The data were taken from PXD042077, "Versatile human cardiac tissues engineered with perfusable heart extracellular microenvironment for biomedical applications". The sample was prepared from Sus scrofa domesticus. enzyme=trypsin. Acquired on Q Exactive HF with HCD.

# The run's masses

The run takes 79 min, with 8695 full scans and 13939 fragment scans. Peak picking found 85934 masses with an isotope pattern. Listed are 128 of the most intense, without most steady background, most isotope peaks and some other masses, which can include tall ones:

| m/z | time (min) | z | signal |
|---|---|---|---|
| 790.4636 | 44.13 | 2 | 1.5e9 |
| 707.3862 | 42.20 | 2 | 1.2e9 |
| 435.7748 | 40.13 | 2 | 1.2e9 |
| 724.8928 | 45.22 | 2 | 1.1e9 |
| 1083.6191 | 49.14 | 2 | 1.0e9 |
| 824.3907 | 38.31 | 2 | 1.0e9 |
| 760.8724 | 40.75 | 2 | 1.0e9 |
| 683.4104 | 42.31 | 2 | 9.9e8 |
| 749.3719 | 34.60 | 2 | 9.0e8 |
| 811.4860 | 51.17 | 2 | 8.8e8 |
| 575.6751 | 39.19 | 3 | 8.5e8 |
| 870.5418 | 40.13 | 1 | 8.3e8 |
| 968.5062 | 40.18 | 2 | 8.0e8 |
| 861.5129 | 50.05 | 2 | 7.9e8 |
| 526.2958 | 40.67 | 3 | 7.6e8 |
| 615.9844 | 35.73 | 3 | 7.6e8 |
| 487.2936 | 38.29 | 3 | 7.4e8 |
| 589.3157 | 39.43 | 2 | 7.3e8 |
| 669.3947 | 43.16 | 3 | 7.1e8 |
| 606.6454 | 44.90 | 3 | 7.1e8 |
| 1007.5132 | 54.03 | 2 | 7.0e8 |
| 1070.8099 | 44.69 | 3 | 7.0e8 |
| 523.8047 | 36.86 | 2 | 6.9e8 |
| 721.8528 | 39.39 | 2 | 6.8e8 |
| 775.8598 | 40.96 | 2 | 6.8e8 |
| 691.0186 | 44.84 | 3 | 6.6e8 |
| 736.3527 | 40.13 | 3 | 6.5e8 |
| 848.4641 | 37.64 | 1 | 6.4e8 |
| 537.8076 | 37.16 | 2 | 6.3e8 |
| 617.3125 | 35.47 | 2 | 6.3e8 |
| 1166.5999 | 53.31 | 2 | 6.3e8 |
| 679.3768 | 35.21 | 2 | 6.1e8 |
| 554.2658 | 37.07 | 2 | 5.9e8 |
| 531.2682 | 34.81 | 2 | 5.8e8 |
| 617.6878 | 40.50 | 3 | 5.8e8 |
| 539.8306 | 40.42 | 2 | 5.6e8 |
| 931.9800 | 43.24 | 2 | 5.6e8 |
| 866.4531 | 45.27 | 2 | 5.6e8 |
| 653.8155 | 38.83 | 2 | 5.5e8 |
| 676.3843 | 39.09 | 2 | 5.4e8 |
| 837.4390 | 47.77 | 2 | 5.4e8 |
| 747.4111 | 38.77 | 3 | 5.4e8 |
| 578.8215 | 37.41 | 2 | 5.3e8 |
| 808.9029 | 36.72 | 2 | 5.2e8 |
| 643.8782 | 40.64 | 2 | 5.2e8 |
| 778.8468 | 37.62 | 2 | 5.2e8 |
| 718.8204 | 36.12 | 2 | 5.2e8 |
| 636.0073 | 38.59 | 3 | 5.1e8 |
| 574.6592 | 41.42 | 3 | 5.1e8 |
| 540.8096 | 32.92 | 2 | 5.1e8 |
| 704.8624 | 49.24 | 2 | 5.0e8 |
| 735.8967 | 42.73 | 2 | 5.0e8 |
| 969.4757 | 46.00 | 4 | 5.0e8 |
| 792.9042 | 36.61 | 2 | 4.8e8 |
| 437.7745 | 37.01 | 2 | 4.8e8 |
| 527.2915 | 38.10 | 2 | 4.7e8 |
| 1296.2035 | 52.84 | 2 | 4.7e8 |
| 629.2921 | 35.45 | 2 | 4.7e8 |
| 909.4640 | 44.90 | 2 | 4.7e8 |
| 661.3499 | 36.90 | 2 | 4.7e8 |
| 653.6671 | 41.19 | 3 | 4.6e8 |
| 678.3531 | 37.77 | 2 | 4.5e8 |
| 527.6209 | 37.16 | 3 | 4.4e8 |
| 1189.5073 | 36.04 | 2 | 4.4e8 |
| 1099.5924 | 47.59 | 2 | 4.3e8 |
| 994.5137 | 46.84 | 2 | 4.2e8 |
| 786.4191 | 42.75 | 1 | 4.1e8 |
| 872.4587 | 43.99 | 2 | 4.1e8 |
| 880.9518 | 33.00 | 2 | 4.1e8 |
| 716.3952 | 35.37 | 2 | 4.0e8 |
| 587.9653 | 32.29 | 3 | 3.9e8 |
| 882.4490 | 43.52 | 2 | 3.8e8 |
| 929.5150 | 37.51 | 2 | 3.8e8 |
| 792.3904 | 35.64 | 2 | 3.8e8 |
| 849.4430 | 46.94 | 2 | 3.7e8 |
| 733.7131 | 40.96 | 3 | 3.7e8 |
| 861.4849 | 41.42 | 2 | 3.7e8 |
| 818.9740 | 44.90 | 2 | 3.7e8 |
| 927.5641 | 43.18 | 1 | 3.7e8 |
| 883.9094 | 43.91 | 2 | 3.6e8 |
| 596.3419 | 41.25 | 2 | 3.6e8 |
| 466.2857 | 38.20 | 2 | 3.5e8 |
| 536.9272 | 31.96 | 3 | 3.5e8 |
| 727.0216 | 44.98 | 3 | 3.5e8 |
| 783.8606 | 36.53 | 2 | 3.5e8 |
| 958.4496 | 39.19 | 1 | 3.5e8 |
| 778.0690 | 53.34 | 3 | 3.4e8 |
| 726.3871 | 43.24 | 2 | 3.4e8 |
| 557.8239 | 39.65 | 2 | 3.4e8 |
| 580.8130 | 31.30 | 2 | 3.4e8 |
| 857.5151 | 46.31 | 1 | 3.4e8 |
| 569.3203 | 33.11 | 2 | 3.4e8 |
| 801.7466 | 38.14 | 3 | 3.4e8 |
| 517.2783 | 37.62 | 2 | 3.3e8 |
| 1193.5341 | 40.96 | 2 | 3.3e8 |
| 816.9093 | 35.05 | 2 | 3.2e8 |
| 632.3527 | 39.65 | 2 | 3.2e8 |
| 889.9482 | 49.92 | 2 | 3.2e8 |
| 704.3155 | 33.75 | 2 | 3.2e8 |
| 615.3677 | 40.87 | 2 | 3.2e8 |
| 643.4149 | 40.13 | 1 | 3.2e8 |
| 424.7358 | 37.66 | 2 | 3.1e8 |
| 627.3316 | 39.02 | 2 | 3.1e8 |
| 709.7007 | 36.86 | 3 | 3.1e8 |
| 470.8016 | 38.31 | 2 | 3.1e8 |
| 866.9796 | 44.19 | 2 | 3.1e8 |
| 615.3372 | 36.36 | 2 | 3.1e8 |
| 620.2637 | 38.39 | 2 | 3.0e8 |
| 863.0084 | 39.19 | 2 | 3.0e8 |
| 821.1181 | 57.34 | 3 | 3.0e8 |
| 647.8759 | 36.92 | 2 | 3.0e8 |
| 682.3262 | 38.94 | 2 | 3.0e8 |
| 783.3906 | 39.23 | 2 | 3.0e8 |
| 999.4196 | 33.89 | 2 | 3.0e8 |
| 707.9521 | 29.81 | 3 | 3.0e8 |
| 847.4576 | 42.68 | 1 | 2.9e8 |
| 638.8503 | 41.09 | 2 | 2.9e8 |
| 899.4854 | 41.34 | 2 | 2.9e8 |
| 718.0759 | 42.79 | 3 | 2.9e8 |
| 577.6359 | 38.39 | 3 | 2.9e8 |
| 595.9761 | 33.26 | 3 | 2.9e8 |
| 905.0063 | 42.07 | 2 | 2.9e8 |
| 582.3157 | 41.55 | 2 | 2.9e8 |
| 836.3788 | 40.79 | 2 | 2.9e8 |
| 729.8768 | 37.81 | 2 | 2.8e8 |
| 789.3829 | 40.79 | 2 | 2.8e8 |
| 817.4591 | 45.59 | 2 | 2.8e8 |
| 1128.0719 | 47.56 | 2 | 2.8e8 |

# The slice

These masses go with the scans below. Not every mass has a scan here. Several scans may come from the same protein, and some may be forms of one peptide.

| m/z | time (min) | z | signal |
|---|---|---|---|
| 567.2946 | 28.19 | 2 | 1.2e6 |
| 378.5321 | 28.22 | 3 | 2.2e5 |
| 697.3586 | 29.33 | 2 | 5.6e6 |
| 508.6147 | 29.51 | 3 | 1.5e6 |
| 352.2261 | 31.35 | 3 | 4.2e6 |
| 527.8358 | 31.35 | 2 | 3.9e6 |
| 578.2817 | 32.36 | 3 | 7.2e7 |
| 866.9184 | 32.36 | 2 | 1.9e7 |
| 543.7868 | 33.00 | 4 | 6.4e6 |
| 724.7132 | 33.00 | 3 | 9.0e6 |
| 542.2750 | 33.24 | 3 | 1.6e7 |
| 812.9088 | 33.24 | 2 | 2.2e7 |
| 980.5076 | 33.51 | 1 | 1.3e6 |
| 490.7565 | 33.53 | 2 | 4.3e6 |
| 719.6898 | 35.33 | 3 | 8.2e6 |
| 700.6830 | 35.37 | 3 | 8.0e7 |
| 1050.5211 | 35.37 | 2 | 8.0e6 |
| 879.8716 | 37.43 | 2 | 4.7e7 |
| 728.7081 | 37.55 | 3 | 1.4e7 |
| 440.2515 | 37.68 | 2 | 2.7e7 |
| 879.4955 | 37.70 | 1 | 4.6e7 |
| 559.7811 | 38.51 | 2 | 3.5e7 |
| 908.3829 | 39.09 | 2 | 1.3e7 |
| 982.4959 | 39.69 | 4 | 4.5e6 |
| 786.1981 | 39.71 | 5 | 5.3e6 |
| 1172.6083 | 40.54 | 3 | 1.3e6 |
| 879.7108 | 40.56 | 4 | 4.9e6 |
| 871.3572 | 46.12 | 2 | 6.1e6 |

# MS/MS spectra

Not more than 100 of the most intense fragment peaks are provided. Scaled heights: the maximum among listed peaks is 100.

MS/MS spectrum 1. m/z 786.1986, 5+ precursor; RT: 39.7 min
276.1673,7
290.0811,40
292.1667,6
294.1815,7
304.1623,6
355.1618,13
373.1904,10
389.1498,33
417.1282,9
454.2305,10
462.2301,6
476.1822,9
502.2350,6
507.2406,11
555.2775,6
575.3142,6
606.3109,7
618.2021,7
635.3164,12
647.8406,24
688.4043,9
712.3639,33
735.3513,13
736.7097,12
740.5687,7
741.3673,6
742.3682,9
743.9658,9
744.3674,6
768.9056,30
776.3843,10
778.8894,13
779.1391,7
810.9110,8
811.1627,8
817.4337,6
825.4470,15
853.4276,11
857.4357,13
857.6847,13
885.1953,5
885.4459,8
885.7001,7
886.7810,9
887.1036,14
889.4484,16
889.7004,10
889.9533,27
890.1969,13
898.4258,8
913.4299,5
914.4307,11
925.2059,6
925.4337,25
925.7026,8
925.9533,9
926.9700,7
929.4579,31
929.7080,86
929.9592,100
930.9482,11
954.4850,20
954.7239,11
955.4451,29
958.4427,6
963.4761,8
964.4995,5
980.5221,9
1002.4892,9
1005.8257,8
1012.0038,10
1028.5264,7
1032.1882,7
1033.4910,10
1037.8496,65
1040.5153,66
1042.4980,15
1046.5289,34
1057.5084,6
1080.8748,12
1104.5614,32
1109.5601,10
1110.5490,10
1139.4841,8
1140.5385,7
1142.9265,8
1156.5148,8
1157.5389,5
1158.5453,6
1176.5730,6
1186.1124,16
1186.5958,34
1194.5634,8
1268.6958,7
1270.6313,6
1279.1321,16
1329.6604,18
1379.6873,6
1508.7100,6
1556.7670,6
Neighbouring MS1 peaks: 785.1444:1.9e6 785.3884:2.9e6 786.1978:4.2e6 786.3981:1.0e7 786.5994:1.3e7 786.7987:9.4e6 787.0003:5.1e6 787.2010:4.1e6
Likeliest peptide: LVC(cam)EVSKPGAEVTWYKGDEEIIETGRYEILTEGR
Probability: 99%
Not ruled out: none
What each peak is: 1040.5153 (y18(2+)), 1037.8496 (y27(3+)), 712.3639 (y12(2+)), 389.1498 (internal VC(cam)E), 1104.5614 (y19(2+)), 768.9056 (y13(2+)), 647.8406 (y11(2+)), 954.4850 (y16(2+)), 1329.6604 (y22(2+)), 1279.1321 (y21(2+)), 825.4470 (y14(2+)), 355.1618 (internal PGAE), 778.8894 (b14(2+)), 736.7097 (y19(3+)), 1109.5601 (y29(3+)), 373.1904 (b3), 454.2305 (internal PGAEV), 1012.0038 (y17(2+)), 476.1822 (internal C(cam)EVS), 886.7810 (y22(3+)), 688.4043 (y6), 963.4761 (y8-NH3), 1556.7670 (b14), 502.2350 (b4), 462.2301 (y4), 1270.6313 (y21-NH3(2+)), 817.4337 (y7), 575.3142 (y5), 555.2775 (internal PGAEVT)

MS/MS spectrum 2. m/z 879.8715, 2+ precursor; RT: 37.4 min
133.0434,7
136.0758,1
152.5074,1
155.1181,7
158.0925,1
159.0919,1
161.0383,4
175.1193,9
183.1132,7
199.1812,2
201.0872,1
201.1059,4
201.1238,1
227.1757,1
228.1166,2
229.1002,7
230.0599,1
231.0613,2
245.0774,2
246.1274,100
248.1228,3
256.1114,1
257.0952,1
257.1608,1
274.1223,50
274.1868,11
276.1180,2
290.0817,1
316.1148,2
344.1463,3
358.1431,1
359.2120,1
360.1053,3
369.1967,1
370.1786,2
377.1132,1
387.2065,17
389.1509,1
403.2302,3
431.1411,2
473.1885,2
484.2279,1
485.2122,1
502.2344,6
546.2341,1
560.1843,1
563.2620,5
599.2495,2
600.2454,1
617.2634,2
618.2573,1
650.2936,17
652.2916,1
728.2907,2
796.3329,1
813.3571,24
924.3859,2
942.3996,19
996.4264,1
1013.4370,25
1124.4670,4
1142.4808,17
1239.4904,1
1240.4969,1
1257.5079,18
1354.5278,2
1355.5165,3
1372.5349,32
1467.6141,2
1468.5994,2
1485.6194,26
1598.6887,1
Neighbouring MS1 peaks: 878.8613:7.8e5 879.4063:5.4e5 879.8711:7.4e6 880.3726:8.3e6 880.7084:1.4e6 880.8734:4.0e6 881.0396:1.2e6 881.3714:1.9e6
Likeliest peptide: C(cam)LLDDEAEYSC(cam)EVR
Probability: 99%
Not ruled out: none
What each peak is: 246.1274 (a2), 274.1223 (b2), 1372.5349 (y11), 1485.6194 (y12), 1013.4370 (y8), 813.3571 (y6), 942.3996 (y7), 1257.5079 (y10), 1142.4808 (y9), 650.2936 (y5), 387.2065 (b3), 274.1868 (y2), 175.1193 (y1), 133.0434 (a1), 502.2344 (b4), 563.2620 (y4), 1124.4670 (y9-H2O), 344.1463 (internal LDD), 360.1053 (internal DDE), 403.2302 (y3), 1355.5165 (y11-NH3), 431.1411 (internal DDEA), 245.0774 (internal DE), 1354.5278 (y11-H2O), 1467.6141 (y12-H2O), 617.2634 (b5), 316.1148 (internal DEA), 1468.5994 (y12-NH3), 473.1885 (internal LDDE), 924.3859 (y7-H2O), 599.2495 (b5-H2O), 728.2907 (b6-H2O), 199.1812 (internal LL-CO), 231.0613 (internal DD), 389.1509 (internal C(cam)EV), 359.2120 (a3), 1240.4969 (y10-H2O+i), 377.1132 (internal SC(cam)E), 546.2341 (y4-NH3), 290.0817 (internal C(cam)E), 136.0758 (immonium Y), 484.2279 (b4-H2O), 369.1967 (b3-H2O), 796.3329 (y6-NH3), 256.1114 (b2-H2O), 158.0925 (y1-NH3), 227.1757 (internal LL), 1239.4904 (y10-H2O), 201.0872 (internal EA), 257.1608 (y2-NH3), 1598.6887 (y13)

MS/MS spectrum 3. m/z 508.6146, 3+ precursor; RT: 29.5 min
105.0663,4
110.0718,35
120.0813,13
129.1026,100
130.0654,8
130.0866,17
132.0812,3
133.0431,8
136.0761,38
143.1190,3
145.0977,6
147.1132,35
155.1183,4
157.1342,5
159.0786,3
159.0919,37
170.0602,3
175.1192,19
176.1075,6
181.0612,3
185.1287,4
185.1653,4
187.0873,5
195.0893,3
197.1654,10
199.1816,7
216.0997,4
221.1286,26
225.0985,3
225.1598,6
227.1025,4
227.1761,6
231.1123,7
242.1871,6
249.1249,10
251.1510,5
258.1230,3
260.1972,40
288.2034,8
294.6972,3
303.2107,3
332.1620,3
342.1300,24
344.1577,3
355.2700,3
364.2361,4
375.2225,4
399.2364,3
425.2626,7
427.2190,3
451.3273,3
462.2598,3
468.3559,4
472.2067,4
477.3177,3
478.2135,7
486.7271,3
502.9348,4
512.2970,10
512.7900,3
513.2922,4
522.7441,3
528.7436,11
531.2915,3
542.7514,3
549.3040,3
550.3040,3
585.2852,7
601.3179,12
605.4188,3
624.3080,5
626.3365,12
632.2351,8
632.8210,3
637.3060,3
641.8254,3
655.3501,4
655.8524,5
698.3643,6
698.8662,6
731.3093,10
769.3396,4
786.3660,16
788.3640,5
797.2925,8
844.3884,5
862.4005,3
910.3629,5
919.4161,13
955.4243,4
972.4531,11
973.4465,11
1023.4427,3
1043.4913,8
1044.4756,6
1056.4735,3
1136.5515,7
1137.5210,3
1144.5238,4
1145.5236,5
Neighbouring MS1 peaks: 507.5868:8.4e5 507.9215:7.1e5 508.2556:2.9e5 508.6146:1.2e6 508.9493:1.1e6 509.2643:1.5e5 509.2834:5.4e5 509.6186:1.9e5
Likeliest peptide: KLIIHGC(cam)TPEDIK
Probability: 99%
Not ruled out: none
What each peak is: 129.1026 (y1-H2O), 260.1972 (y2), 147.1132 (y1), 110.0718 (immonium H), 342.1300 (internal PED), 130.0866 (y1-NH3), 919.4161 (y8), 601.3179 (y5), 528.7436 (y9(2+)), 133.0431 (immonium C(cam)), 585.2852 (y10(2+)), 698.8662 (y12(2+)+i), 698.3643 (y12(2+)), 242.1871 (b2), 225.1598 (b2-NH3), 624.3080 (b11-NH3(2+)), 844.3884 (y7-H2O), 364.2361 (internal IIH), 468.3559 (b4), 502.9348 (p-NH3(3+)), 375.2225 (y3), 462.2598 (b8(2+)), 632.8210 (b11(2+)), 451.3273 (b4-NH3), 1056.4735 (y9), 641.8254 (y11(2+)), 294.6972 (b5-NH3(2+)), 862.4005 (y7), 605.4188 (b5), 355.2700 (b3), 303.2107 (b5(2+)), 477.3177 (internal LIIH)
Another precursor seems to contribute: KTFTAWC(cam)NSHLR/3 at m/z 507.59, with 175.1192 (y1), 288.2034 (y2), 425.2626 (y3), 512.2970 (y4), 549.3040 (b5), 626.3365 (y5), 786.3660 (y6), 972.4531 (y7), 1043.4913 (y8)

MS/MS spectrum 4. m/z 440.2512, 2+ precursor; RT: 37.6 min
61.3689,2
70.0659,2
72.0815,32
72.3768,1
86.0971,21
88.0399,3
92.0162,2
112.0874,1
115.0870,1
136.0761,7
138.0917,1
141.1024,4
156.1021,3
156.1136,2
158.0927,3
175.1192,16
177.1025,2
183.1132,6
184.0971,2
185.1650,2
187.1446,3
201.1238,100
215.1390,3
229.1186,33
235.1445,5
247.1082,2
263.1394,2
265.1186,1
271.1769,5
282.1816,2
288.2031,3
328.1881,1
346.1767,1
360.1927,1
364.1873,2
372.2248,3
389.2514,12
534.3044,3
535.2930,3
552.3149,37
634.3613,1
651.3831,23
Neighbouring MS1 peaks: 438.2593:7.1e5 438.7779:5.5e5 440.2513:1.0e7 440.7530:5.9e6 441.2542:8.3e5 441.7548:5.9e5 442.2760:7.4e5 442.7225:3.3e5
Likeliest peptide: DLVYTLR
Probability: 99%
Not ruled out: none
What each peak is: 201.1238 (a2), 552.3149 (y4), 229.1186 (b2), 72.0815 (immonium V), 651.3831 (y5), 86.0971 (immonium L/I), 175.1192 (y1), 389.2514 (y3), 136.0761 (immonium Y), 235.1445 (internal VY-CO), 271.1769 (y2-NH3), 215.1390 (internal TL), 158.0927 (y1-NH3), 372.2248 (y3-NH3), 88.0399 (a1), 187.1446 (internal TL-CO), 288.2031 (y2), 534.3044 (y4-H2O), 535.2930 (y4-NH3), 263.1394 (internal VY), 364.1873 (internal VYT), 247.1082 (internal YT-H2O), 265.1186 (internal YT), 112.0874 (immonium R-NH3), 328.1881 (b3), 634.3613 (y5-NH3), 346.1767 (internal VYT-H2O)

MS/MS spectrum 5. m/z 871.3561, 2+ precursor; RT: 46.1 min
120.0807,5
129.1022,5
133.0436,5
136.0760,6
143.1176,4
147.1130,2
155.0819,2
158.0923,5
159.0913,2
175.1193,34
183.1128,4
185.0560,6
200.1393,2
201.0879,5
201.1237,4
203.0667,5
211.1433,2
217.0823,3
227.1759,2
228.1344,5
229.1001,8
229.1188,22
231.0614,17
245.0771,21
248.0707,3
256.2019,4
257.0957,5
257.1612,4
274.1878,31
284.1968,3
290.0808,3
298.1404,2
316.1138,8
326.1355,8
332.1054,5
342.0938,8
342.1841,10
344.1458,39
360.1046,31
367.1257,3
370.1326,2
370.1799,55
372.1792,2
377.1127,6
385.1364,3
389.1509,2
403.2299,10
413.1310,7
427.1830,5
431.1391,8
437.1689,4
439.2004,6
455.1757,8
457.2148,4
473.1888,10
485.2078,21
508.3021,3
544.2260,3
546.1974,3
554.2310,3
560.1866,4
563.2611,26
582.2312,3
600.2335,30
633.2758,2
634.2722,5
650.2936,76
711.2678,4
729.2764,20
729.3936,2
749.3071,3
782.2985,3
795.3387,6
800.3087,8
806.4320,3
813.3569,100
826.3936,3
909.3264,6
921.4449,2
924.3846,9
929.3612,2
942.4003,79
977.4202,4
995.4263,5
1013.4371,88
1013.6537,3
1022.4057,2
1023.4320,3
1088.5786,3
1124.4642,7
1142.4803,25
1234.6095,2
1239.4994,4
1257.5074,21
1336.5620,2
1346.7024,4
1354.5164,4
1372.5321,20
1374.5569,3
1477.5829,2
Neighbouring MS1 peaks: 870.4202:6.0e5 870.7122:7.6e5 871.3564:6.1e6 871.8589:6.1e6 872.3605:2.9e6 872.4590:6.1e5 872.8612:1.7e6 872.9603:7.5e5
Relative to scan 2, this peptide measures about 17.03 Da lighter. Shared peaks include scan 2's y4, y5, y6, y7, y8, y9, y10 and y11. Moved by the same mass: scan 2's b2 to 257.0957, b3 to 370.1799, b4 to 485.2078, b5 to 600.2335.
Likeliest peptide: C(pyrocam)LLDDEAEYSC(cam)EVR
Probability: 75%
Not ruled out: another sequence or form, probability 25%
What each peak is: 813.3569 (y6), 1013.4371 (y8), 942.4003 (y7), 650.2936 (y5), 370.1799 (b3), 344.1458 (internal LDD), 175.1193 (y1), 360.1046 (internal DDE), 274.1878 (y2), 600.2335 (b5), 563.2611 (y4), 1142.4803 (y9), 229.1188 (internal LD), 245.0771 (internal DE), 1257.5074 (y10), 485.2078 (b4), 729.2764 (b6), 1372.5321 (y11), 231.0614 (internal DD), 342.1841 (a3), 473.1888 (internal LDDE), 403.2299 (y3), 924.3846 (y7-H2O), 316.1138 (internal DEA), 229.1001 (a2), 431.1391 (internal DDEA), 800.3087 (b7), 342.0938 (internal DDE-H2O), 1124.4642 (y9-H2O), 136.0760 (immonium Y), 795.3387 (y6-H2O), 377.1127 (internal SC(cam)E), 133.0436 (immonium C(cam)), 201.0879 (internal EA), 995.4263 (y8-H2O), 203.0667 (internal DD-CO), 158.0923 (y1-NH3), 257.0957 (b2), 201.1237 (internal LD-CO), 257.1612 (y2-NH3), 711.2678 (b6-H2O), 1354.5164 (y11-H2O), 457.2148 (a4), 1239.4994 (y10-H2O), 248.0707 (internal SC(cam)), 782.2985 (b7-H2O), 290.0808 (internal C(cam)E), 217.0823 (internal DE-CO), 227.1759 (internal LL), 389.1509 (internal C(cam)EV), 929.3612 (b8)

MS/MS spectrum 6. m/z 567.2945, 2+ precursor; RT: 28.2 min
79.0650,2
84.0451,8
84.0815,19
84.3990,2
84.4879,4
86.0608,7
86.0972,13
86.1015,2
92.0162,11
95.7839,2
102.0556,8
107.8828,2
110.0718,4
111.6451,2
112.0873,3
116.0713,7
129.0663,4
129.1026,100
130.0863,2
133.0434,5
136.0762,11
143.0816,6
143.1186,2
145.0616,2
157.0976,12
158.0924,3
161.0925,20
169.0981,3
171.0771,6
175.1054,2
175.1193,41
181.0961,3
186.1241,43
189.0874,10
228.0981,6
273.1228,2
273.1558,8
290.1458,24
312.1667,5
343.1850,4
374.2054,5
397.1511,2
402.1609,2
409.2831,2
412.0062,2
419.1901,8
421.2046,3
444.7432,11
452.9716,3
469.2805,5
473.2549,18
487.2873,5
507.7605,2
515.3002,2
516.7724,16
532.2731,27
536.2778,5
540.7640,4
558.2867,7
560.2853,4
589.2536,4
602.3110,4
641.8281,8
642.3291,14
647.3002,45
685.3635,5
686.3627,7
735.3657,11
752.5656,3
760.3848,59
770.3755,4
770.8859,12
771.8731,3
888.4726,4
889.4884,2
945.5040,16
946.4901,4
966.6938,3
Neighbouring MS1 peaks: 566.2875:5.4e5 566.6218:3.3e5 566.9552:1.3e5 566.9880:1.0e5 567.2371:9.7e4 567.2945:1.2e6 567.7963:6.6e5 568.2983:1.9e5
Likeliest peptide: TSGKLDIEDR
Probability: 99%
Not ruled out: none
What each peak is: 760.3848 (y6), 647.3002 (y5), 186.1241 (internal GK), 175.1193 (y1), 532.2731 (y4), 290.1458 (y2), 161.0925 (a2), 84.0815 (immonium K-NH3), 473.2549 (y8(2+)), 945.5040 (y8), 516.7724 (y9(2+)), 86.0972 (immonium L/I), 444.7432 (y7(2+)), 189.0874 (b2), 273.1558 (internal SGK), 102.0556 (immonium E), 419.1901 (y3), 84.0451 (immonium E-H2O), 558.2867 (p-H2O(2+)), 171.0771 (b2-H2O), 228.0981 (b3-H2O), 487.2873 (b5), 374.2054 (b4), 469.2805 (b5-H2O), 888.4726 (y7), 602.3110 (b6), 112.0873 (immonium R-NH3), 158.0924 (y1-NH3), 507.7605 (y9-H2O(2+)), 402.1609 (y3-NH3), 145.0616 (internal SG), 273.1228 (y2-NH3)

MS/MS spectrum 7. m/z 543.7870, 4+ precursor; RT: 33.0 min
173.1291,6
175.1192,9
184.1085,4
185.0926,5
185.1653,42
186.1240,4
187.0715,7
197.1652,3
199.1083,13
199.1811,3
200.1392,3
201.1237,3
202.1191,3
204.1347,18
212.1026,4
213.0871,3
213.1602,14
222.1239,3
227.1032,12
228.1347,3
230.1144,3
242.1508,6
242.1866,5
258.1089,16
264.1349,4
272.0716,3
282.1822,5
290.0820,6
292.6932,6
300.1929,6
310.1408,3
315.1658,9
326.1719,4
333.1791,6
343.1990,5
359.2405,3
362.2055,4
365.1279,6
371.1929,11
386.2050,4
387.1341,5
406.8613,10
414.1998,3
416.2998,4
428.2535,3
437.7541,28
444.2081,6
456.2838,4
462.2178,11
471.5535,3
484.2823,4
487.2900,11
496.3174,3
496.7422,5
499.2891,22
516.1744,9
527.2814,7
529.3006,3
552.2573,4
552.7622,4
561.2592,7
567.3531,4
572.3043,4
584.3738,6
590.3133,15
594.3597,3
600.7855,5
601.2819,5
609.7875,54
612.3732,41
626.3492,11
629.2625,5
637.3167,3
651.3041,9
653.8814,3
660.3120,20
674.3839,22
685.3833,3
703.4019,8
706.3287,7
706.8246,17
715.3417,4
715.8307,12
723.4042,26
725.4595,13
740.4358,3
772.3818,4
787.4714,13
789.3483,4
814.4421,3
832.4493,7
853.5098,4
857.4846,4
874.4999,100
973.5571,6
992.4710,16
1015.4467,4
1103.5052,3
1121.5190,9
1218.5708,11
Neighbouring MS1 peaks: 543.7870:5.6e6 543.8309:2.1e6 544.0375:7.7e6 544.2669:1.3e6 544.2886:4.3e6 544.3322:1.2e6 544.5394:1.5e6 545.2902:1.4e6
Likeliest peptide: LKGEALLQTPEC(cam)EIKEEGK
Probability: 99%
Not ruled out: none
What each peak is: 609.7875 (y10(2+)), 612.3732 (b6), 499.2891 (b5), 660.3120 (y11(2+)), 204.1347 (y2), 258.1089 (internal GEA), 992.4710 (y8), 590.3133 (y5), 725.4595 (b7), 715.8307 (y12-NH3(2+)), 371.1929 (internal GEAL), 462.2178 (y4), 1218.5708 (y10), 406.8613 (y10(3+)), 651.3041 (y11-H2O(2+)), 516.1744 (internal PEC(cam)E), 1121.5190 (y9), 315.1658 (y3-H2O), 703.4019 (y6), 832.4493 (y7), 561.2592 (y9(2+)), 333.1791 (y3), 584.3738 (a6), 444.2081 (y4-H2O), 242.1866 (b2), 343.1990 (y6-H2O(2+)), 387.1341 (internal PEC(cam)), 601.2819 (y10-NH3(2+)), 600.7855 (y10-H2O(2+)), 629.2625 (internal PEC(cam)EI), 282.1822 (b3-NH3), 496.7422 (y8(2+)), 572.3043 (y5-H2O), 386.2050 (internal KGEA), 552.7622 (y9-H2O(2+)+i), 853.5098 (b8), 552.2573 (y9-H2O(2+)), 186.1240 (y2-H2O), 456.2838 (internal LLQT), 772.3818 (y13-NH3(2+)), 715.3417 (y12-H2O(2+)), 594.3597 (b6-H2O), 814.4421 (y7-H2O), 428.2535 (b4), 1103.5052 (y9-H2O), 685.3833 (y6-H2O)

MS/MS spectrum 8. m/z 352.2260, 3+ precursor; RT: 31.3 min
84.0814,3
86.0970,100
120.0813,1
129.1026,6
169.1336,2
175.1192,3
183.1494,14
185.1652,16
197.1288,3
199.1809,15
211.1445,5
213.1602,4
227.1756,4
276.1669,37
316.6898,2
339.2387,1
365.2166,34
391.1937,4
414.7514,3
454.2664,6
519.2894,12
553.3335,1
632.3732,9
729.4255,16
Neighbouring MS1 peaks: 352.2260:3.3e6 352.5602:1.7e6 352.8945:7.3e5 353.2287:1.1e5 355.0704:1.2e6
Likeliest peptide: IIVPLKDTR
Probability: 99%
Not ruled out: none
What each peak is: 86.0970 (immonium L/I), 276.1669 (y2), 365.2166 (y6(2+)), 185.1652 (internal IV-CO), 729.4255 (y6), 199.1809 (a2), 183.1494 (internal PL-CO), 519.2894 (y4), 632.3732 (y5), 454.2664 (internal PLKD), 211.1445 (internal PL), 391.1937 (y3), 227.1756 (b2), 213.1602 (internal IV), 414.7514 (y7(2+)), 197.1288 (internal VP), 175.1192 (y1), 84.0814 (immonium K-NH3), 316.6898 (y5(2+)), 169.1336 (internal VP-CO), 339.2387 (internal PLK)

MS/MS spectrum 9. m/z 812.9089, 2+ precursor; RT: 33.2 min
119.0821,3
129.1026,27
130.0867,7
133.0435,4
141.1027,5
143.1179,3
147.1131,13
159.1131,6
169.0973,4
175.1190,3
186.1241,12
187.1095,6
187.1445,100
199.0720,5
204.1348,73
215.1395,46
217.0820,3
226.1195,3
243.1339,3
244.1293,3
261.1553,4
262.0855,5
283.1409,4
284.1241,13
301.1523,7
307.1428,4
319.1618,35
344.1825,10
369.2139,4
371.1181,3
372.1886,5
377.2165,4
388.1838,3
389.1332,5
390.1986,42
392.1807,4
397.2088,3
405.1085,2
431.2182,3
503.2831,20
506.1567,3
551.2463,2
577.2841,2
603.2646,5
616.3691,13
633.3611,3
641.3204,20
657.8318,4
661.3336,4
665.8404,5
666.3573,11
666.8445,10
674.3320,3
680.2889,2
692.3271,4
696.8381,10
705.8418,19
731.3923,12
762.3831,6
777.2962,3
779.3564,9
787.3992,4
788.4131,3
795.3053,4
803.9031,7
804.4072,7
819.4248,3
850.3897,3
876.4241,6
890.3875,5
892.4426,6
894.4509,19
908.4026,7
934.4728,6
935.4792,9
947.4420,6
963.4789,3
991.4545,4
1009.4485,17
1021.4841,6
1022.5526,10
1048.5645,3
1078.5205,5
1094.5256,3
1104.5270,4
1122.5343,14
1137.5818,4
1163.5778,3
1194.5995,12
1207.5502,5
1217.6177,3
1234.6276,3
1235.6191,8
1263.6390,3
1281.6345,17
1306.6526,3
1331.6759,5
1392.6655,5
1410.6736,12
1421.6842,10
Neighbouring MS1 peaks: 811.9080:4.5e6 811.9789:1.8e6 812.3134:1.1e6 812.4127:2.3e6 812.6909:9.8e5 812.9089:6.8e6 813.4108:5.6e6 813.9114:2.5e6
Likeliest peptide: TLESGDKYDIIADGK
Probability: 99%
Not ruled out: none
What each peak is: 187.1445 (a2), 204.1348 (y2), 215.1395 (b2), 390.1986 (y4), 319.1618 (y3), 129.1026 (y1-H2O), 503.2831 (y5), 641.3204 (y12(2+)), 894.4509 (y8), 705.8418 (y13(2+)), 1009.4485 (b9), 1281.6345 (y12), 1122.5343 (b10), 616.3691 (y6), 147.1131 (y1), 731.3923 (y7), 1410.6736 (y13), 1194.5995 (y11), 186.1241 (y2-H2O), 344.1825 (b3), 1022.5526 (y9), 1421.6842 (b13), 696.8381 (y13-H2O(2+)), 1235.6191 (b11), 804.4072 (p-H2O(2+)+i), 130.0867 (y1-NH3), 803.9031 (p-H2O(2+)), 301.1523 (y3-H2O), 762.3831 (y14(2+)), 187.1095 (y2-NH3), 389.1332 (internal ESGD), 372.1886 (y4-H2O), 603.2646 (b6), 199.0720 (internal ES-H2O), 1392.6655 (y13-H2O), 1137.5818 (y10), 1104.5270 (b10-H2O), 392.1807 (internal YDI), 1306.6526 (b12), 243.1339 (internal LE), 431.2182 (b4), 388.1838 (internal SGDK), 217.0820 (internal ES), 244.1293 (internal DK), 1217.6177 (b11-H2O)

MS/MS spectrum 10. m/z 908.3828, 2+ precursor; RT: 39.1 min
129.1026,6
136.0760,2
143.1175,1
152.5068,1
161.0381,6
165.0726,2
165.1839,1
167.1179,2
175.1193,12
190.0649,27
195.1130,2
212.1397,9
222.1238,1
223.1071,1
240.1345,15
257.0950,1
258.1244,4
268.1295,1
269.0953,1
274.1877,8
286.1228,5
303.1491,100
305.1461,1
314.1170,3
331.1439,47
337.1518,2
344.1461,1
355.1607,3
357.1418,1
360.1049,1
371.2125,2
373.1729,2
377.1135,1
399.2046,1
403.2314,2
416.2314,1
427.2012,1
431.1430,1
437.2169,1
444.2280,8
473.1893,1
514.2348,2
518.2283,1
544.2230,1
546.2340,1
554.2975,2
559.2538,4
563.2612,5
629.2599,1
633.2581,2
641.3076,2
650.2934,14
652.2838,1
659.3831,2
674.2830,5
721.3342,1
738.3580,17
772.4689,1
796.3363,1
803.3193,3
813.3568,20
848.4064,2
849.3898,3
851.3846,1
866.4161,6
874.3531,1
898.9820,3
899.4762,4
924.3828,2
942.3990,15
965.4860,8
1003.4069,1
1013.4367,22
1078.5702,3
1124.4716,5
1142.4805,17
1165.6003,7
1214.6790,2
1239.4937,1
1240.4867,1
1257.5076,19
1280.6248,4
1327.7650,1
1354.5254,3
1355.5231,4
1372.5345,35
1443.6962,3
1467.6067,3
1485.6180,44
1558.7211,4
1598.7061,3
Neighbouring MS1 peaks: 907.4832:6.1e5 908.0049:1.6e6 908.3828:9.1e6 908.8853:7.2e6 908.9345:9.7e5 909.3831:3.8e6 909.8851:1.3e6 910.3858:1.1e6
Relative to scan 2, the neutral mass is about 57.02 Da heavier. The peaks in common include that scan's y6, y7, y8, y9, y10, y11, y12 and y13. Shifted by that mass: scan 2's b2 to 331.1439, b3 to 444.2280, b4 to 559.2538, b5 to 674.2830.
Likeliest peptide: (cam)-C(cam)LLDDEAEYSC(cam)EVR
Probability: 70%
Not ruled out: another sequence or form, probability 30%
What each peak is: 303.1491 (a2), 331.1439 (b2), 1485.6180 (y12), 1372.5345 (y11), 190.0649 (a1), 1013.4367 (y8), 813.3568 (y6), 1257.5076 (y10), 1142.4805 (y9), 942.3990 (y7), 650.2934 (y5), 175.1193 (y1), 274.1877 (y2), 444.2280 (b3), 674.2830 (b5), 563.2612 (y4), 1124.4716 (y9-H2O), 559.2538 (b4), 1355.5231 (y11-H2O+i), 803.3193 (b6), 1467.6067 (y12-H2O), 1598.7061 (y13), 1354.5254 (y11-H2O), 403.2314 (y3), 136.0760 (immonium Y), 924.3828 (y7-H2O), 546.2340 (y4-NH3), 1240.4867 (y10-NH3), 431.1430 (internal DDEA), 360.1049 (internal DDE), 1239.4937 (y10-H2O), 473.1893 (internal LDDE), 629.2599 (y10(2+)), 1003.4069 (b8), 377.1135 (internal SC(cam)E), 344.1461 (internal LDD), 796.3363 (y6-NH3), 416.2314 (a3)

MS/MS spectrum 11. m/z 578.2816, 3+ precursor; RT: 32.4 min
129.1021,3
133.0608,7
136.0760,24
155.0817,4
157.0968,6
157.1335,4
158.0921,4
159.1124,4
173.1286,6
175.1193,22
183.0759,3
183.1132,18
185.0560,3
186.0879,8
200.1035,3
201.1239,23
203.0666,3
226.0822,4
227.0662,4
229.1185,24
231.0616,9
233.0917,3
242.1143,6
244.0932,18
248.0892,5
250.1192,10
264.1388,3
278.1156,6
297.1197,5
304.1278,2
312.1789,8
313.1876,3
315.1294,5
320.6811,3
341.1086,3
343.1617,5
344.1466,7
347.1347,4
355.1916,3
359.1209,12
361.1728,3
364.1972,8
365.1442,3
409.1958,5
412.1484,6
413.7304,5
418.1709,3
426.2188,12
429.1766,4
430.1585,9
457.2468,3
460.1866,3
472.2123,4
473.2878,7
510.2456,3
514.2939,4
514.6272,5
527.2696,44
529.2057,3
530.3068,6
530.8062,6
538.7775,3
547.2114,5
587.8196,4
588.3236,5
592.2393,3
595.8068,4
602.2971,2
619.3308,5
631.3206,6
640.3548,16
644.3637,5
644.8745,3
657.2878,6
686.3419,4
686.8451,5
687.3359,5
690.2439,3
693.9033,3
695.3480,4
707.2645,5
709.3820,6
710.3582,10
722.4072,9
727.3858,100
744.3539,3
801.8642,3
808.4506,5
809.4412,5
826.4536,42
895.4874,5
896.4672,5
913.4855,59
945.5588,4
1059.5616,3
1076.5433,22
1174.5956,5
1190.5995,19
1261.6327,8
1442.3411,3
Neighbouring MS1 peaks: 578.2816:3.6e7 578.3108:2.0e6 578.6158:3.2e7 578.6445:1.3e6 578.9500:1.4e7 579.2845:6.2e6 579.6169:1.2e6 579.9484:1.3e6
Likeliest peptide: LDDQANYSVSLTNHR
Probability: 99%
Not ruled out: none
What each peak is: 727.3858 (y6), 913.4855 (y8), 527.2696 (y4), 826.4536 (y7), 229.1185 (b2), 136.0760 (immonium Y), 201.1239 (a2), 175.1193 (y1), 1076.5433 (y9), 1190.5995 (y10), 244.0932 (internal DQ), 640.3548 (y5), 426.2188 (y3), 359.1209 (internal DDQ), 710.3582 (y6-NH3), 250.1192 (internal NY-CO), 430.1585 (internal DDQA), 231.0616 (internal DD), 364.1972 (y6(2+)), 312.1789 (y2), 1261.6327 (y11), 186.0879 (internal AN), 344.1466 (b3), 631.3206 (y11(2+)), 278.1156 (internal NY), 657.2878 (b6), 709.3820 (y6-H2O), 896.4672 (y8-NH3), 686.8451 (y12-H2O(2+)+i), 409.1958 (y3-NH3), 413.7304 (y7(2+)), 808.4506 (y7-H2O), 315.1294 (internal DQA), 429.1766 (internal DQAN), 686.3419 (y12-H2O(2+)), 347.1347 (internal NYS-H2O), 695.3480 (y12(2+)), 595.8068 (y10(2+)), 158.0921 (y1-NH3), 365.1442 (internal NYS), 320.6811 (y5(2+)), 801.8642 (y14-NH3(2+)), 200.1035 (internal QA), 264.1388 (y4(2+)), 510.2456 (y4-NH3), 744.3539 (y13-NH3(2+)), 203.0666 (internal DD-CO), 538.7775 (y9(2+)), 457.2468 (y8(2+)), 355.1916 (y6-H2O(2+))

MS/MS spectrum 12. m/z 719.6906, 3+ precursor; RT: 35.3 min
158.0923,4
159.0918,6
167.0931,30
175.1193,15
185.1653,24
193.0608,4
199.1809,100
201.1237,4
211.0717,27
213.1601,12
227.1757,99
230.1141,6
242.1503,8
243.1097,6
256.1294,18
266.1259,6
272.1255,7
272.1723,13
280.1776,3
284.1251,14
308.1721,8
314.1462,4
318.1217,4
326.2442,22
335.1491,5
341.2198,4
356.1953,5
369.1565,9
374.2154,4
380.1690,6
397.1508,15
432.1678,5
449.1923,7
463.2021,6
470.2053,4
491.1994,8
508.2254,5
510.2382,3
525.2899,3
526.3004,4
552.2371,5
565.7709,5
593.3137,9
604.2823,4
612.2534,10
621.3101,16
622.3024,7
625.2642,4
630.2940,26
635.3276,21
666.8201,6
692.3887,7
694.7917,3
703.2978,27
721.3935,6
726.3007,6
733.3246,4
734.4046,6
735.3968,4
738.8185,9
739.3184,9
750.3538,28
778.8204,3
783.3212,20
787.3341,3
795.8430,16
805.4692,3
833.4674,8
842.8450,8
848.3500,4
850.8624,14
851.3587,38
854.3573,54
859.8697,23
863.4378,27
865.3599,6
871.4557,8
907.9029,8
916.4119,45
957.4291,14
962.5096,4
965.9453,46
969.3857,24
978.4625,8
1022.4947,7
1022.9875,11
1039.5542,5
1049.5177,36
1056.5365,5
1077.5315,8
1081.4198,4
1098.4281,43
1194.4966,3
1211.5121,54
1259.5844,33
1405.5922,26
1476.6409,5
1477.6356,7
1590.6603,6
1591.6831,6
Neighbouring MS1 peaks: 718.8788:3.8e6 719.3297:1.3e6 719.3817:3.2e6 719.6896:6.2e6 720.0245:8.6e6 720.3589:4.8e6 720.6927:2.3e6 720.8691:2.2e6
Likeliest peptide: ILVIQNAH(cam)LEDAGNYNC(cam)R
Probability: 90%
Not ruled out: none
What each peak is: 199.1809 (a2), 227.1757 (b2), 1211.5121 (y10), 854.3573 (y7), 965.9453 (y16(2+)), 916.4119 (y15(2+)), 1098.4281 (y9), 851.3587 (y14-NH3(2+)), 703.2978 (y11(2+)), 1405.5922 (y11), 969.3857 (y8), 185.1653 (internal LV-CO), 859.8697 (y14(2+)), 326.2442 (b3), 783.3212 (y6), 795.8430 (y13(2+)), 175.1193 (y1), 850.8624 (y14-H2O(2+)), 957.4291 (y16-NH3(2+)), 213.1601 (internal LV), 1022.9875 (y17(2+)+i), 612.2534 (y4), 739.3184 (y12(2+)+i), 738.8185 (y12(2+)), 907.9029 (y15-NH3(2+)), 308.1721 (internal H(cam)L), 242.1503 (internal IQ), 1022.4947 (y17(2+)), 449.1923 (y3), 1477.6356 (y12+i), 726.3007 (y5), 266.1259 (internal AH(cam)), 243.1097 (internal QN), 380.1690 (internal NAH(cam)), 1590.6603 (y13), 508.2254 (internal QNAH(cam)), 432.1678 (y3-NH3), 1476.6409 (y12), 335.1491 (y2), 356.1953 (internal IQN), 318.1217 (y2-NH3), 314.1462 (internal QNA), 158.0923 (y1-NH3), 341.2198 (internal VIQ), 787.3341 (y13-NH3(2+)), 694.7917 (y11-NH3(2+)), 1194.4966 (y10-NH3), 280.1776 (internal H(cam)L-CO)

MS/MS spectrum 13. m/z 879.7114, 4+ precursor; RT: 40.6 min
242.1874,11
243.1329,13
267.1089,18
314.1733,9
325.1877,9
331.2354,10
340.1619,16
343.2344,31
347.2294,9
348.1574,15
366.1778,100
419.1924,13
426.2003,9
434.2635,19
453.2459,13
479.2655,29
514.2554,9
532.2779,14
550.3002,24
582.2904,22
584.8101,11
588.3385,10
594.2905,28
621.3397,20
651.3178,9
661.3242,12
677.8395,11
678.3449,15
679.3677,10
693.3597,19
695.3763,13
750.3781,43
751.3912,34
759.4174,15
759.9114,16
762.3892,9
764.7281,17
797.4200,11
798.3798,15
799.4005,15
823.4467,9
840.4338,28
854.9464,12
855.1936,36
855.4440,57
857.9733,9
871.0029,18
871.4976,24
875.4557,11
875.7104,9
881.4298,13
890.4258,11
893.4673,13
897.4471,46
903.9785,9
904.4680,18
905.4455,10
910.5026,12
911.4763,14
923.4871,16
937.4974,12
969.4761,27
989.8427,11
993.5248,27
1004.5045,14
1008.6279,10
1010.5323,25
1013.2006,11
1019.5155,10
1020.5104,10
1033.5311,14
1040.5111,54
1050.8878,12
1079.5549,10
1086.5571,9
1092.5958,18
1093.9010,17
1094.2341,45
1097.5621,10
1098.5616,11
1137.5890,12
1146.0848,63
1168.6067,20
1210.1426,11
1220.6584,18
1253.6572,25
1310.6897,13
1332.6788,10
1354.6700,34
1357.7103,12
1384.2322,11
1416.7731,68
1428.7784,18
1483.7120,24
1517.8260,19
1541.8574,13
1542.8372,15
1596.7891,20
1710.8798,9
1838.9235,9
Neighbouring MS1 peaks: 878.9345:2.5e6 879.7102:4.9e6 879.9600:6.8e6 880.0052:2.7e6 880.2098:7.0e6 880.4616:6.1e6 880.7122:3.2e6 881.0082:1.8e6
Likeliest peptide: VHELAAEFISKPQNLEILEGEKAEFVC(cam)SISK
Probability: 99%
Not ruled out: none
What each peak is: 366.1778 (b3), 1146.0848 (y20(2+)), 855.4440 (y15(2+)), 1040.5111 (y9), 897.4471 (b8), 1094.2341 (y29(3+)+i), 750.3781 (b7), 855.1936 (y30(4+)+i), 1354.6700 (y12), 479.2655 (b4), 840.4338 (y7), 594.2905 (y5), 969.4761 (y8), 1010.5323 (b9), 1253.6572 (y22(2+)), 550.3002 (b5), 1483.7120 (y13), 582.2904 (internal PQNLE), 1168.6067 (y10), 621.3397 (b6), 1596.7891 (y14), 693.3597 (y6), 434.2635 (y4), 267.1089 (internal HE), 1093.9010 (y29(3+)), 340.1619 (internal PQN), 678.3449 (y12(2+)+i), 348.1574 (internal AEF), 1033.5311 (y18(2+)), 695.3763 (internal PQNLEI), 243.1329 (internal EL), 453.2459 (internal PQNL), 419.1924 (internal AAEF), 1050.8878 (y28(3+)), 854.9464 (y30(4+)), 1137.5890 (y20-NH3(2+)), 1013.2006 (y27(3+)), 677.8395 (y12(2+)), 584.8101 (y10(2+)), 875.4557 (p-NH3(4+)), 1210.1426 (y21(2+)), 1098.5616 (b10+i), 1079.5549 (b10-H2O), 1097.5621 (b10), 347.2294 (y3), 903.9785 (b16(2+)), 875.7104 (p-NH3(4+)+i), 1838.9235 (y16), 314.1733 (internal ELA)
Another precursor seems to contribute: KLTPVQVLEYGEAIAK/2 at m/z 880.01, with 242.1874 (b2), 331.2354 (y3), 343.2344 (b3), 588.3385 (y6), 993.5248 (y9), 1092.5958 (y10), 1220.6584 (y11), 1416.7731 (y13), 1428.7784 (b13), 1517.8260 (y14), 1541.8574 (b14)

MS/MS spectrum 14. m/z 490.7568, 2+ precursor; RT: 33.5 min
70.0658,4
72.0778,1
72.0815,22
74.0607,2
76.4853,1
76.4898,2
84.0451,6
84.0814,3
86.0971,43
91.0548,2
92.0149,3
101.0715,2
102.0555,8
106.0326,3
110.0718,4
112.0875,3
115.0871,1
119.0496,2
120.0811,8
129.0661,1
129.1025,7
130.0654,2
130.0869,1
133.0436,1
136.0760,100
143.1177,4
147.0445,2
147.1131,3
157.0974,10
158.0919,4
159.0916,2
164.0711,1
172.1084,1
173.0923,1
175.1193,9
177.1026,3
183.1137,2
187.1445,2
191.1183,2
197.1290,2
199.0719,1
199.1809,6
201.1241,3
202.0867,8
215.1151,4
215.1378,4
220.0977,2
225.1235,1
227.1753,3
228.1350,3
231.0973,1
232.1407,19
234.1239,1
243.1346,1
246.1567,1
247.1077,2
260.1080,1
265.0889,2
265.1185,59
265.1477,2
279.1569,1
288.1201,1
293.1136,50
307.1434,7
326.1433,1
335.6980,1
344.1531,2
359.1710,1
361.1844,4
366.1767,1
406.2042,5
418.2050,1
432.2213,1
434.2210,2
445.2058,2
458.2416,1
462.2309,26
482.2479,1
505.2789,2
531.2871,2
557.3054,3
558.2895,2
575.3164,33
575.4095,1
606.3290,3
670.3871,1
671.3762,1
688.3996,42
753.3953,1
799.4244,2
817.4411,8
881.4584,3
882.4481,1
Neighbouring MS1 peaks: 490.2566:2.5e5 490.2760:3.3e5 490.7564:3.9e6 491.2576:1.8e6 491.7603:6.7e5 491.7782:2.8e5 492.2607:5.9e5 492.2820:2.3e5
Against scan 1, the neutral mass is about 2946.46 Da lighter. The peaks in common include scan 1's y4, y5, y6 and y7.
Likeliest peptide: YEILTEGR
Probability: 99%
Not ruled out: none
What each peak is: 136.0760 (immonium Y), 265.1185 (a2), 293.1136 (b2), 86.0971 (immonium L/I), 688.3996 (y6), 575.3164 (y5), 462.2309 (y4), 232.1407 (y2), 175.1193 (y1), 817.4411 (y7), 102.0555 (immonium E), 199.1809 (internal IL-CO), 84.0451 (immonium E-H2O), 215.1151 (y2-NH3), 361.1844 (y3), 158.0919 (y1-NH3), 215.1378 (internal LT), 227.1753 (internal IL), 112.0875 (immonium R-NH3), 557.3054 (y5-H2O), 799.4244 (y7-H2O), 558.2895 (y5-NH3), 74.0607 (immonium T), 197.1290 (internal LT-H2O), 445.2058 (y4-NH3), 187.1445 (internal LT-CO), 344.1531 (y3-NH3), 243.1346 (internal EI), 670.3871 (y6-H2O), 335.6980 (y6-H2O(2+)), 671.3762 (y6-NH3), 482.2479 (p-NH3(2+)), 279.1569 (y5-H2O(2+)), 231.0973 (internal TE), 225.1235 (internal EI-H2O), 288.1201 (internal TEG)

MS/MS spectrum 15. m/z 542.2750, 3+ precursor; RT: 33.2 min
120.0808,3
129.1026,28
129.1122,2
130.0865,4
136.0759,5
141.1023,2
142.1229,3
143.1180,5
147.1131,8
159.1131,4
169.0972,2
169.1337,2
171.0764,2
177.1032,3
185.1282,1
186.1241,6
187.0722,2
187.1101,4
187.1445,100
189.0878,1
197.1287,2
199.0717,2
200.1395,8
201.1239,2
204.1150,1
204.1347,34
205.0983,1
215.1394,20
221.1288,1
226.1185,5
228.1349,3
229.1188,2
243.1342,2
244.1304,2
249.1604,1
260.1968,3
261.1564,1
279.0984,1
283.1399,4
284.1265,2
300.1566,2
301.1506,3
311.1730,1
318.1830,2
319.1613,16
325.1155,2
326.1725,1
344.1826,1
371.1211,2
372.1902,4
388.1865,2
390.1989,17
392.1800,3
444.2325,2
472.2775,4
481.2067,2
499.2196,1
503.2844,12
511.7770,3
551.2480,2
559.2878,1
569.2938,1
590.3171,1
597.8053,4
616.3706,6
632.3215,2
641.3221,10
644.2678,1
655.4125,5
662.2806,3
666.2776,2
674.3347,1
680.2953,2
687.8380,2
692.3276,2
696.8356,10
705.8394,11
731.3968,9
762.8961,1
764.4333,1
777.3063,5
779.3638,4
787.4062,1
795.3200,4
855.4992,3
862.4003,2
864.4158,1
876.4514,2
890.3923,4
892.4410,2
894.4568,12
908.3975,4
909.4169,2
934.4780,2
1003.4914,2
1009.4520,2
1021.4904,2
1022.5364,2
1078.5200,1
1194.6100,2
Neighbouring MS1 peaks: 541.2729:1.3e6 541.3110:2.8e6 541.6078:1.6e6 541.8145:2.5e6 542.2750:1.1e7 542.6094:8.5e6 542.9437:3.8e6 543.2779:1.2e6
Same neutral mass as scan 9, at another charge and at about the same time. Shared peaks include that scan's y4, y5, y6, y7, y8, y11, y12(2+) and y13(2+).
Likeliest peptide: TLESGDKYDIIADGK
Probability: 99%
Not ruled out: none
What each peak is: 187.1445 (a2), 204.1347 (y2), 129.1026 (y1-H2O), 215.1394 (b2), 390.1989 (y4), 319.1613 (y3), 503.2844 (y5), 894.4568 (y8), 705.8394 (y13(2+)), 641.3221 (y12(2+)), 696.8356 (y13-H2O(2+)), 731.3968 (y7), 147.1131 (y1), 186.1241 (y2-H2O), 616.3706 (y6), 136.0759 (immonium Y), 130.0865 (y1-NH3), 187.1101 (y2-NH3), 372.1902 (y4-H2O), 597.8053 (y11(2+)), 301.1506 (y3-H2O), 511.7770 (y9(2+)), 392.1800 (internal YDI), 1009.4520 (b9), 876.4514 (y8-H2O), 201.1239 (internal DI-CO), 243.1342 (internal LE), 1194.6100 (y11), 244.1304 (internal DK), 632.3215 (y12-H2O(2+)), 229.1188 (internal DI), 300.1566 (internal IAD), 388.1865 (internal SGDK), 197.1287 (b2-H2O), 187.0722 (internal AD), 344.1826 (b3), 279.0984 (internal YD), 569.2938 (y10(2+)), 326.1725 (b3-H2O), 185.1282 (internal IA)

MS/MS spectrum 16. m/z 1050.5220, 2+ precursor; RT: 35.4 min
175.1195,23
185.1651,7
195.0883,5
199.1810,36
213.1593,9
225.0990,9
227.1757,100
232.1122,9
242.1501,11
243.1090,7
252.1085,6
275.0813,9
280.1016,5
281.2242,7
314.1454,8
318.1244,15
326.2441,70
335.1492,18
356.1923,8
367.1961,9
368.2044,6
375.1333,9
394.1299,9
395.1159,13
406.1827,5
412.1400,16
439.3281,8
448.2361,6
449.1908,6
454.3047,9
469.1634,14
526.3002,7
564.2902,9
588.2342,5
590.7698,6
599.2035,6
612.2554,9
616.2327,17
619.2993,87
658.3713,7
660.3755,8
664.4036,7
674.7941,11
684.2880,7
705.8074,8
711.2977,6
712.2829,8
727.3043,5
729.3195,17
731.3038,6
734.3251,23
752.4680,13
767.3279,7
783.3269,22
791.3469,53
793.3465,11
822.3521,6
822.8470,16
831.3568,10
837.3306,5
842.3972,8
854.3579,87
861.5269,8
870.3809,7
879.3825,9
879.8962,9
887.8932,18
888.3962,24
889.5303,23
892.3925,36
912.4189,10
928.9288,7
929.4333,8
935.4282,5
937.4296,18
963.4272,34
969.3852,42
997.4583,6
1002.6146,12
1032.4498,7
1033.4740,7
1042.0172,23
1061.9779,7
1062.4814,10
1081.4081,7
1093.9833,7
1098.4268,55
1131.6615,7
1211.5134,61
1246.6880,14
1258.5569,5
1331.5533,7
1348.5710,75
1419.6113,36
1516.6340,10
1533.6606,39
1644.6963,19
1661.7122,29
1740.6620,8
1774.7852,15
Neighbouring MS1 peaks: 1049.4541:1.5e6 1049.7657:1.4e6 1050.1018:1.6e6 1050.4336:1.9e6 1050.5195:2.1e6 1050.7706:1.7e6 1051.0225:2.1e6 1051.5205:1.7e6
Compared with scan 12, this peptide measures about 57.02 Da lighter. The peaks in common include that scan's y2, y3, y4, y6, y7, y8, y9 and y10. Moved by the same mass, divided by the ion's charge: scan 12's y11 to 1348.5710, y11(2+) to 674.7941, y12 to 1419.6113, y13 to 1533.6606, y13(2+) to 767.3279.
Likeliest peptide: ILVIQNAHLEDAGNYNC(cam)R
Probability: 99%
Not ruled out: none
What each peak is: 227.1757 (b2), 854.3579 (y7), 1348.5710 (y11), 326.2441 (b3), 1211.5134 (y10), 1098.4268 (y9), 969.3852 (y8), 1533.6606 (y13), 199.1810 (a2), 1419.6113 (y12), 1661.7122 (y14), 888.3962 (y15(2+)+i), 1042.0172 (p-NH3(2+)), 175.1195 (y1), 889.5303 (b8), 783.3269 (y6), 1644.6963 (y14-NH3), 887.8932 (y15(2+)), 335.1492 (y2), 937.4296 (y16(2+)), 822.8470 (y14-NH3(2+)), 1774.7852 (y15), 318.1244 (y2-NH3), 1246.6880 (b11), 752.4680 (b7), 1002.6146 (b9), 674.7941 (y11(2+)), 242.1501 (internal IQ), 1516.6340 (y13-NH3), 831.3568 (y14(2+)), 454.3047 (internal LVIQ), 213.1593 (internal LV), 612.2554 (y4), 879.3825 (y15-NH3(2+)), 275.0813 (internal NC(cam)), 439.3281 (b4), 929.4333 (y16-NH3(2+)+i), 314.1454 (internal QNA), 356.1923 (internal IQN), 861.5269 (a8), 1131.6615 (b10), 767.3279 (y13(2+)), 185.1651 (internal LV-CO), 1331.5533 (y11-NH3), 1081.4081 (y9-NH3), 664.4036 (b6-NH3), 243.1090 (internal QN), 928.9288 (y16-NH3(2+)), 449.1908 (y3), 822.3521 (y14-H2O(2+)), 837.3306 (y7-NH3)

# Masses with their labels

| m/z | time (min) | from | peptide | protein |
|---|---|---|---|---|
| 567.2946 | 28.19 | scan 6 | TSGKLDIEDR | Titin (A0A8D0P1X1) |
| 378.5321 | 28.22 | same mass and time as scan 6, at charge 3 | TSGKLDIEDR | Titin (A0A8D0P1X1) |
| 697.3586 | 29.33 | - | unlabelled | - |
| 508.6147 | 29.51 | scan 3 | KLIIHGC(cam)TPEDIK | Titin (A0A8D0P1X1) |
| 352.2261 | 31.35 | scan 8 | IIVPLKDTR | Titin (A0A8D0P1X1) |
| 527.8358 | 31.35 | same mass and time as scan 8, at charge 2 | IIVPLKDTR | Titin (A0A8D0P1X1) |
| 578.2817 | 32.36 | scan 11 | LDDQANYSVSLTNHR | Titin (A0A8D0P1X1) |
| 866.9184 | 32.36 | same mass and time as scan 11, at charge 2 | LDDQANYSVSLTNHR | Titin (A0A8D0P1X1) |
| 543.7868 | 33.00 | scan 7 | LKGEALLQTPEC(cam)EIKEEGK | Titin (A0A8D0P1X1) |
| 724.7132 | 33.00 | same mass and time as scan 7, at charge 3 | LKGEALLQTPEC(cam)EIKEEGK | Titin (A0A8D0P1X1) |
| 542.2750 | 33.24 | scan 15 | TLESGDKYDIIADGK | Titin (A0A8D0P1X1) |
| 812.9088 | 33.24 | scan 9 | TLESGDKYDIIADGK | Titin (A0A8D0P1X1) |
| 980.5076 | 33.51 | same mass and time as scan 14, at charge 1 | YEILTEGR | Titin (A0A8D0P1X1) |
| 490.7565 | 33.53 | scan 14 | YEILTEGR | Titin (A0A8D0P1X1) |
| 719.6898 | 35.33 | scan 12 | ILVIQNAH(cam)LEDAGNYNC(cam)R | Titin (A0A8D0P1X1) |
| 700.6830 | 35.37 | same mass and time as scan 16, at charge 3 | ILVIQNAHLEDAGNYNC(cam)R | Titin (A0A8D0P1X1) |
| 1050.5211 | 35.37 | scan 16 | ILVIQNAHLEDAGNYNC(cam)R | Titin (A0A8D0P1X1) |
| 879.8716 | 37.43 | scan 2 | C(cam)LLDDEAEYSC(cam)EVR | Titin (A0A8D0P1X1) |
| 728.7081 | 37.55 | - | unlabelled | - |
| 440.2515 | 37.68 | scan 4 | DLVYTLR | Titin (A0A8D0P1X1) |
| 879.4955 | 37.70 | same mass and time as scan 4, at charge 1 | DLVYTLR | Titin (A0A8D0P1X1) |
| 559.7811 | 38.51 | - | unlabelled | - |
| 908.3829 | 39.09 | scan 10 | (cam)-C(cam)LLDDEAEYSC(cam)EVR (uncertain) | Titin (A0A8D0P1X1), if the peptide is right |
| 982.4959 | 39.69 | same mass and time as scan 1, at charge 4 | LVC(cam)EVSKPGAEVTWYKGDEEIIETGRYEILTEGR | Titin (A0A8D0P1X1) |
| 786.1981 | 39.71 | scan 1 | LVC(cam)EVSKPGAEVTWYKGDEEIIETGRYEILTEGR | Titin (A0A8D0P1X1) |
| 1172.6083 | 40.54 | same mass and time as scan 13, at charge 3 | VHELAAEFISKPQNLEILEGEKAEFVC(cam)SISK | Titin (A0A8D0P1X1) |
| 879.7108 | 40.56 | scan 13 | VHELAAEFISKPQNLEILEGEKAEFVC(cam)SISK | Titin (A0A8D0P1X1) |
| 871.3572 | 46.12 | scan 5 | C(pyrocam)LLDDEAEYSC(cam)EVR (uncertain) | Titin (A0A8D0P1X1), if the peptide is right |

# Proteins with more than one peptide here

- Scans 1, 2, 3, 4, 6, 7, 8, 9, 11, 12, 13, 14, 15 and 16: 12 peptides of Titin (A0A8D0P1X1). These scans cover residues 5704-5713, 5749-5767, 5948-5960, 6043-6056, 6090-6123, 6126-6143, 6155-6185, 6198-6212, 6250-6258, 6299-6305 and 6311-6325 of its 27034 residues. Scans 5 and 10 may belong here too.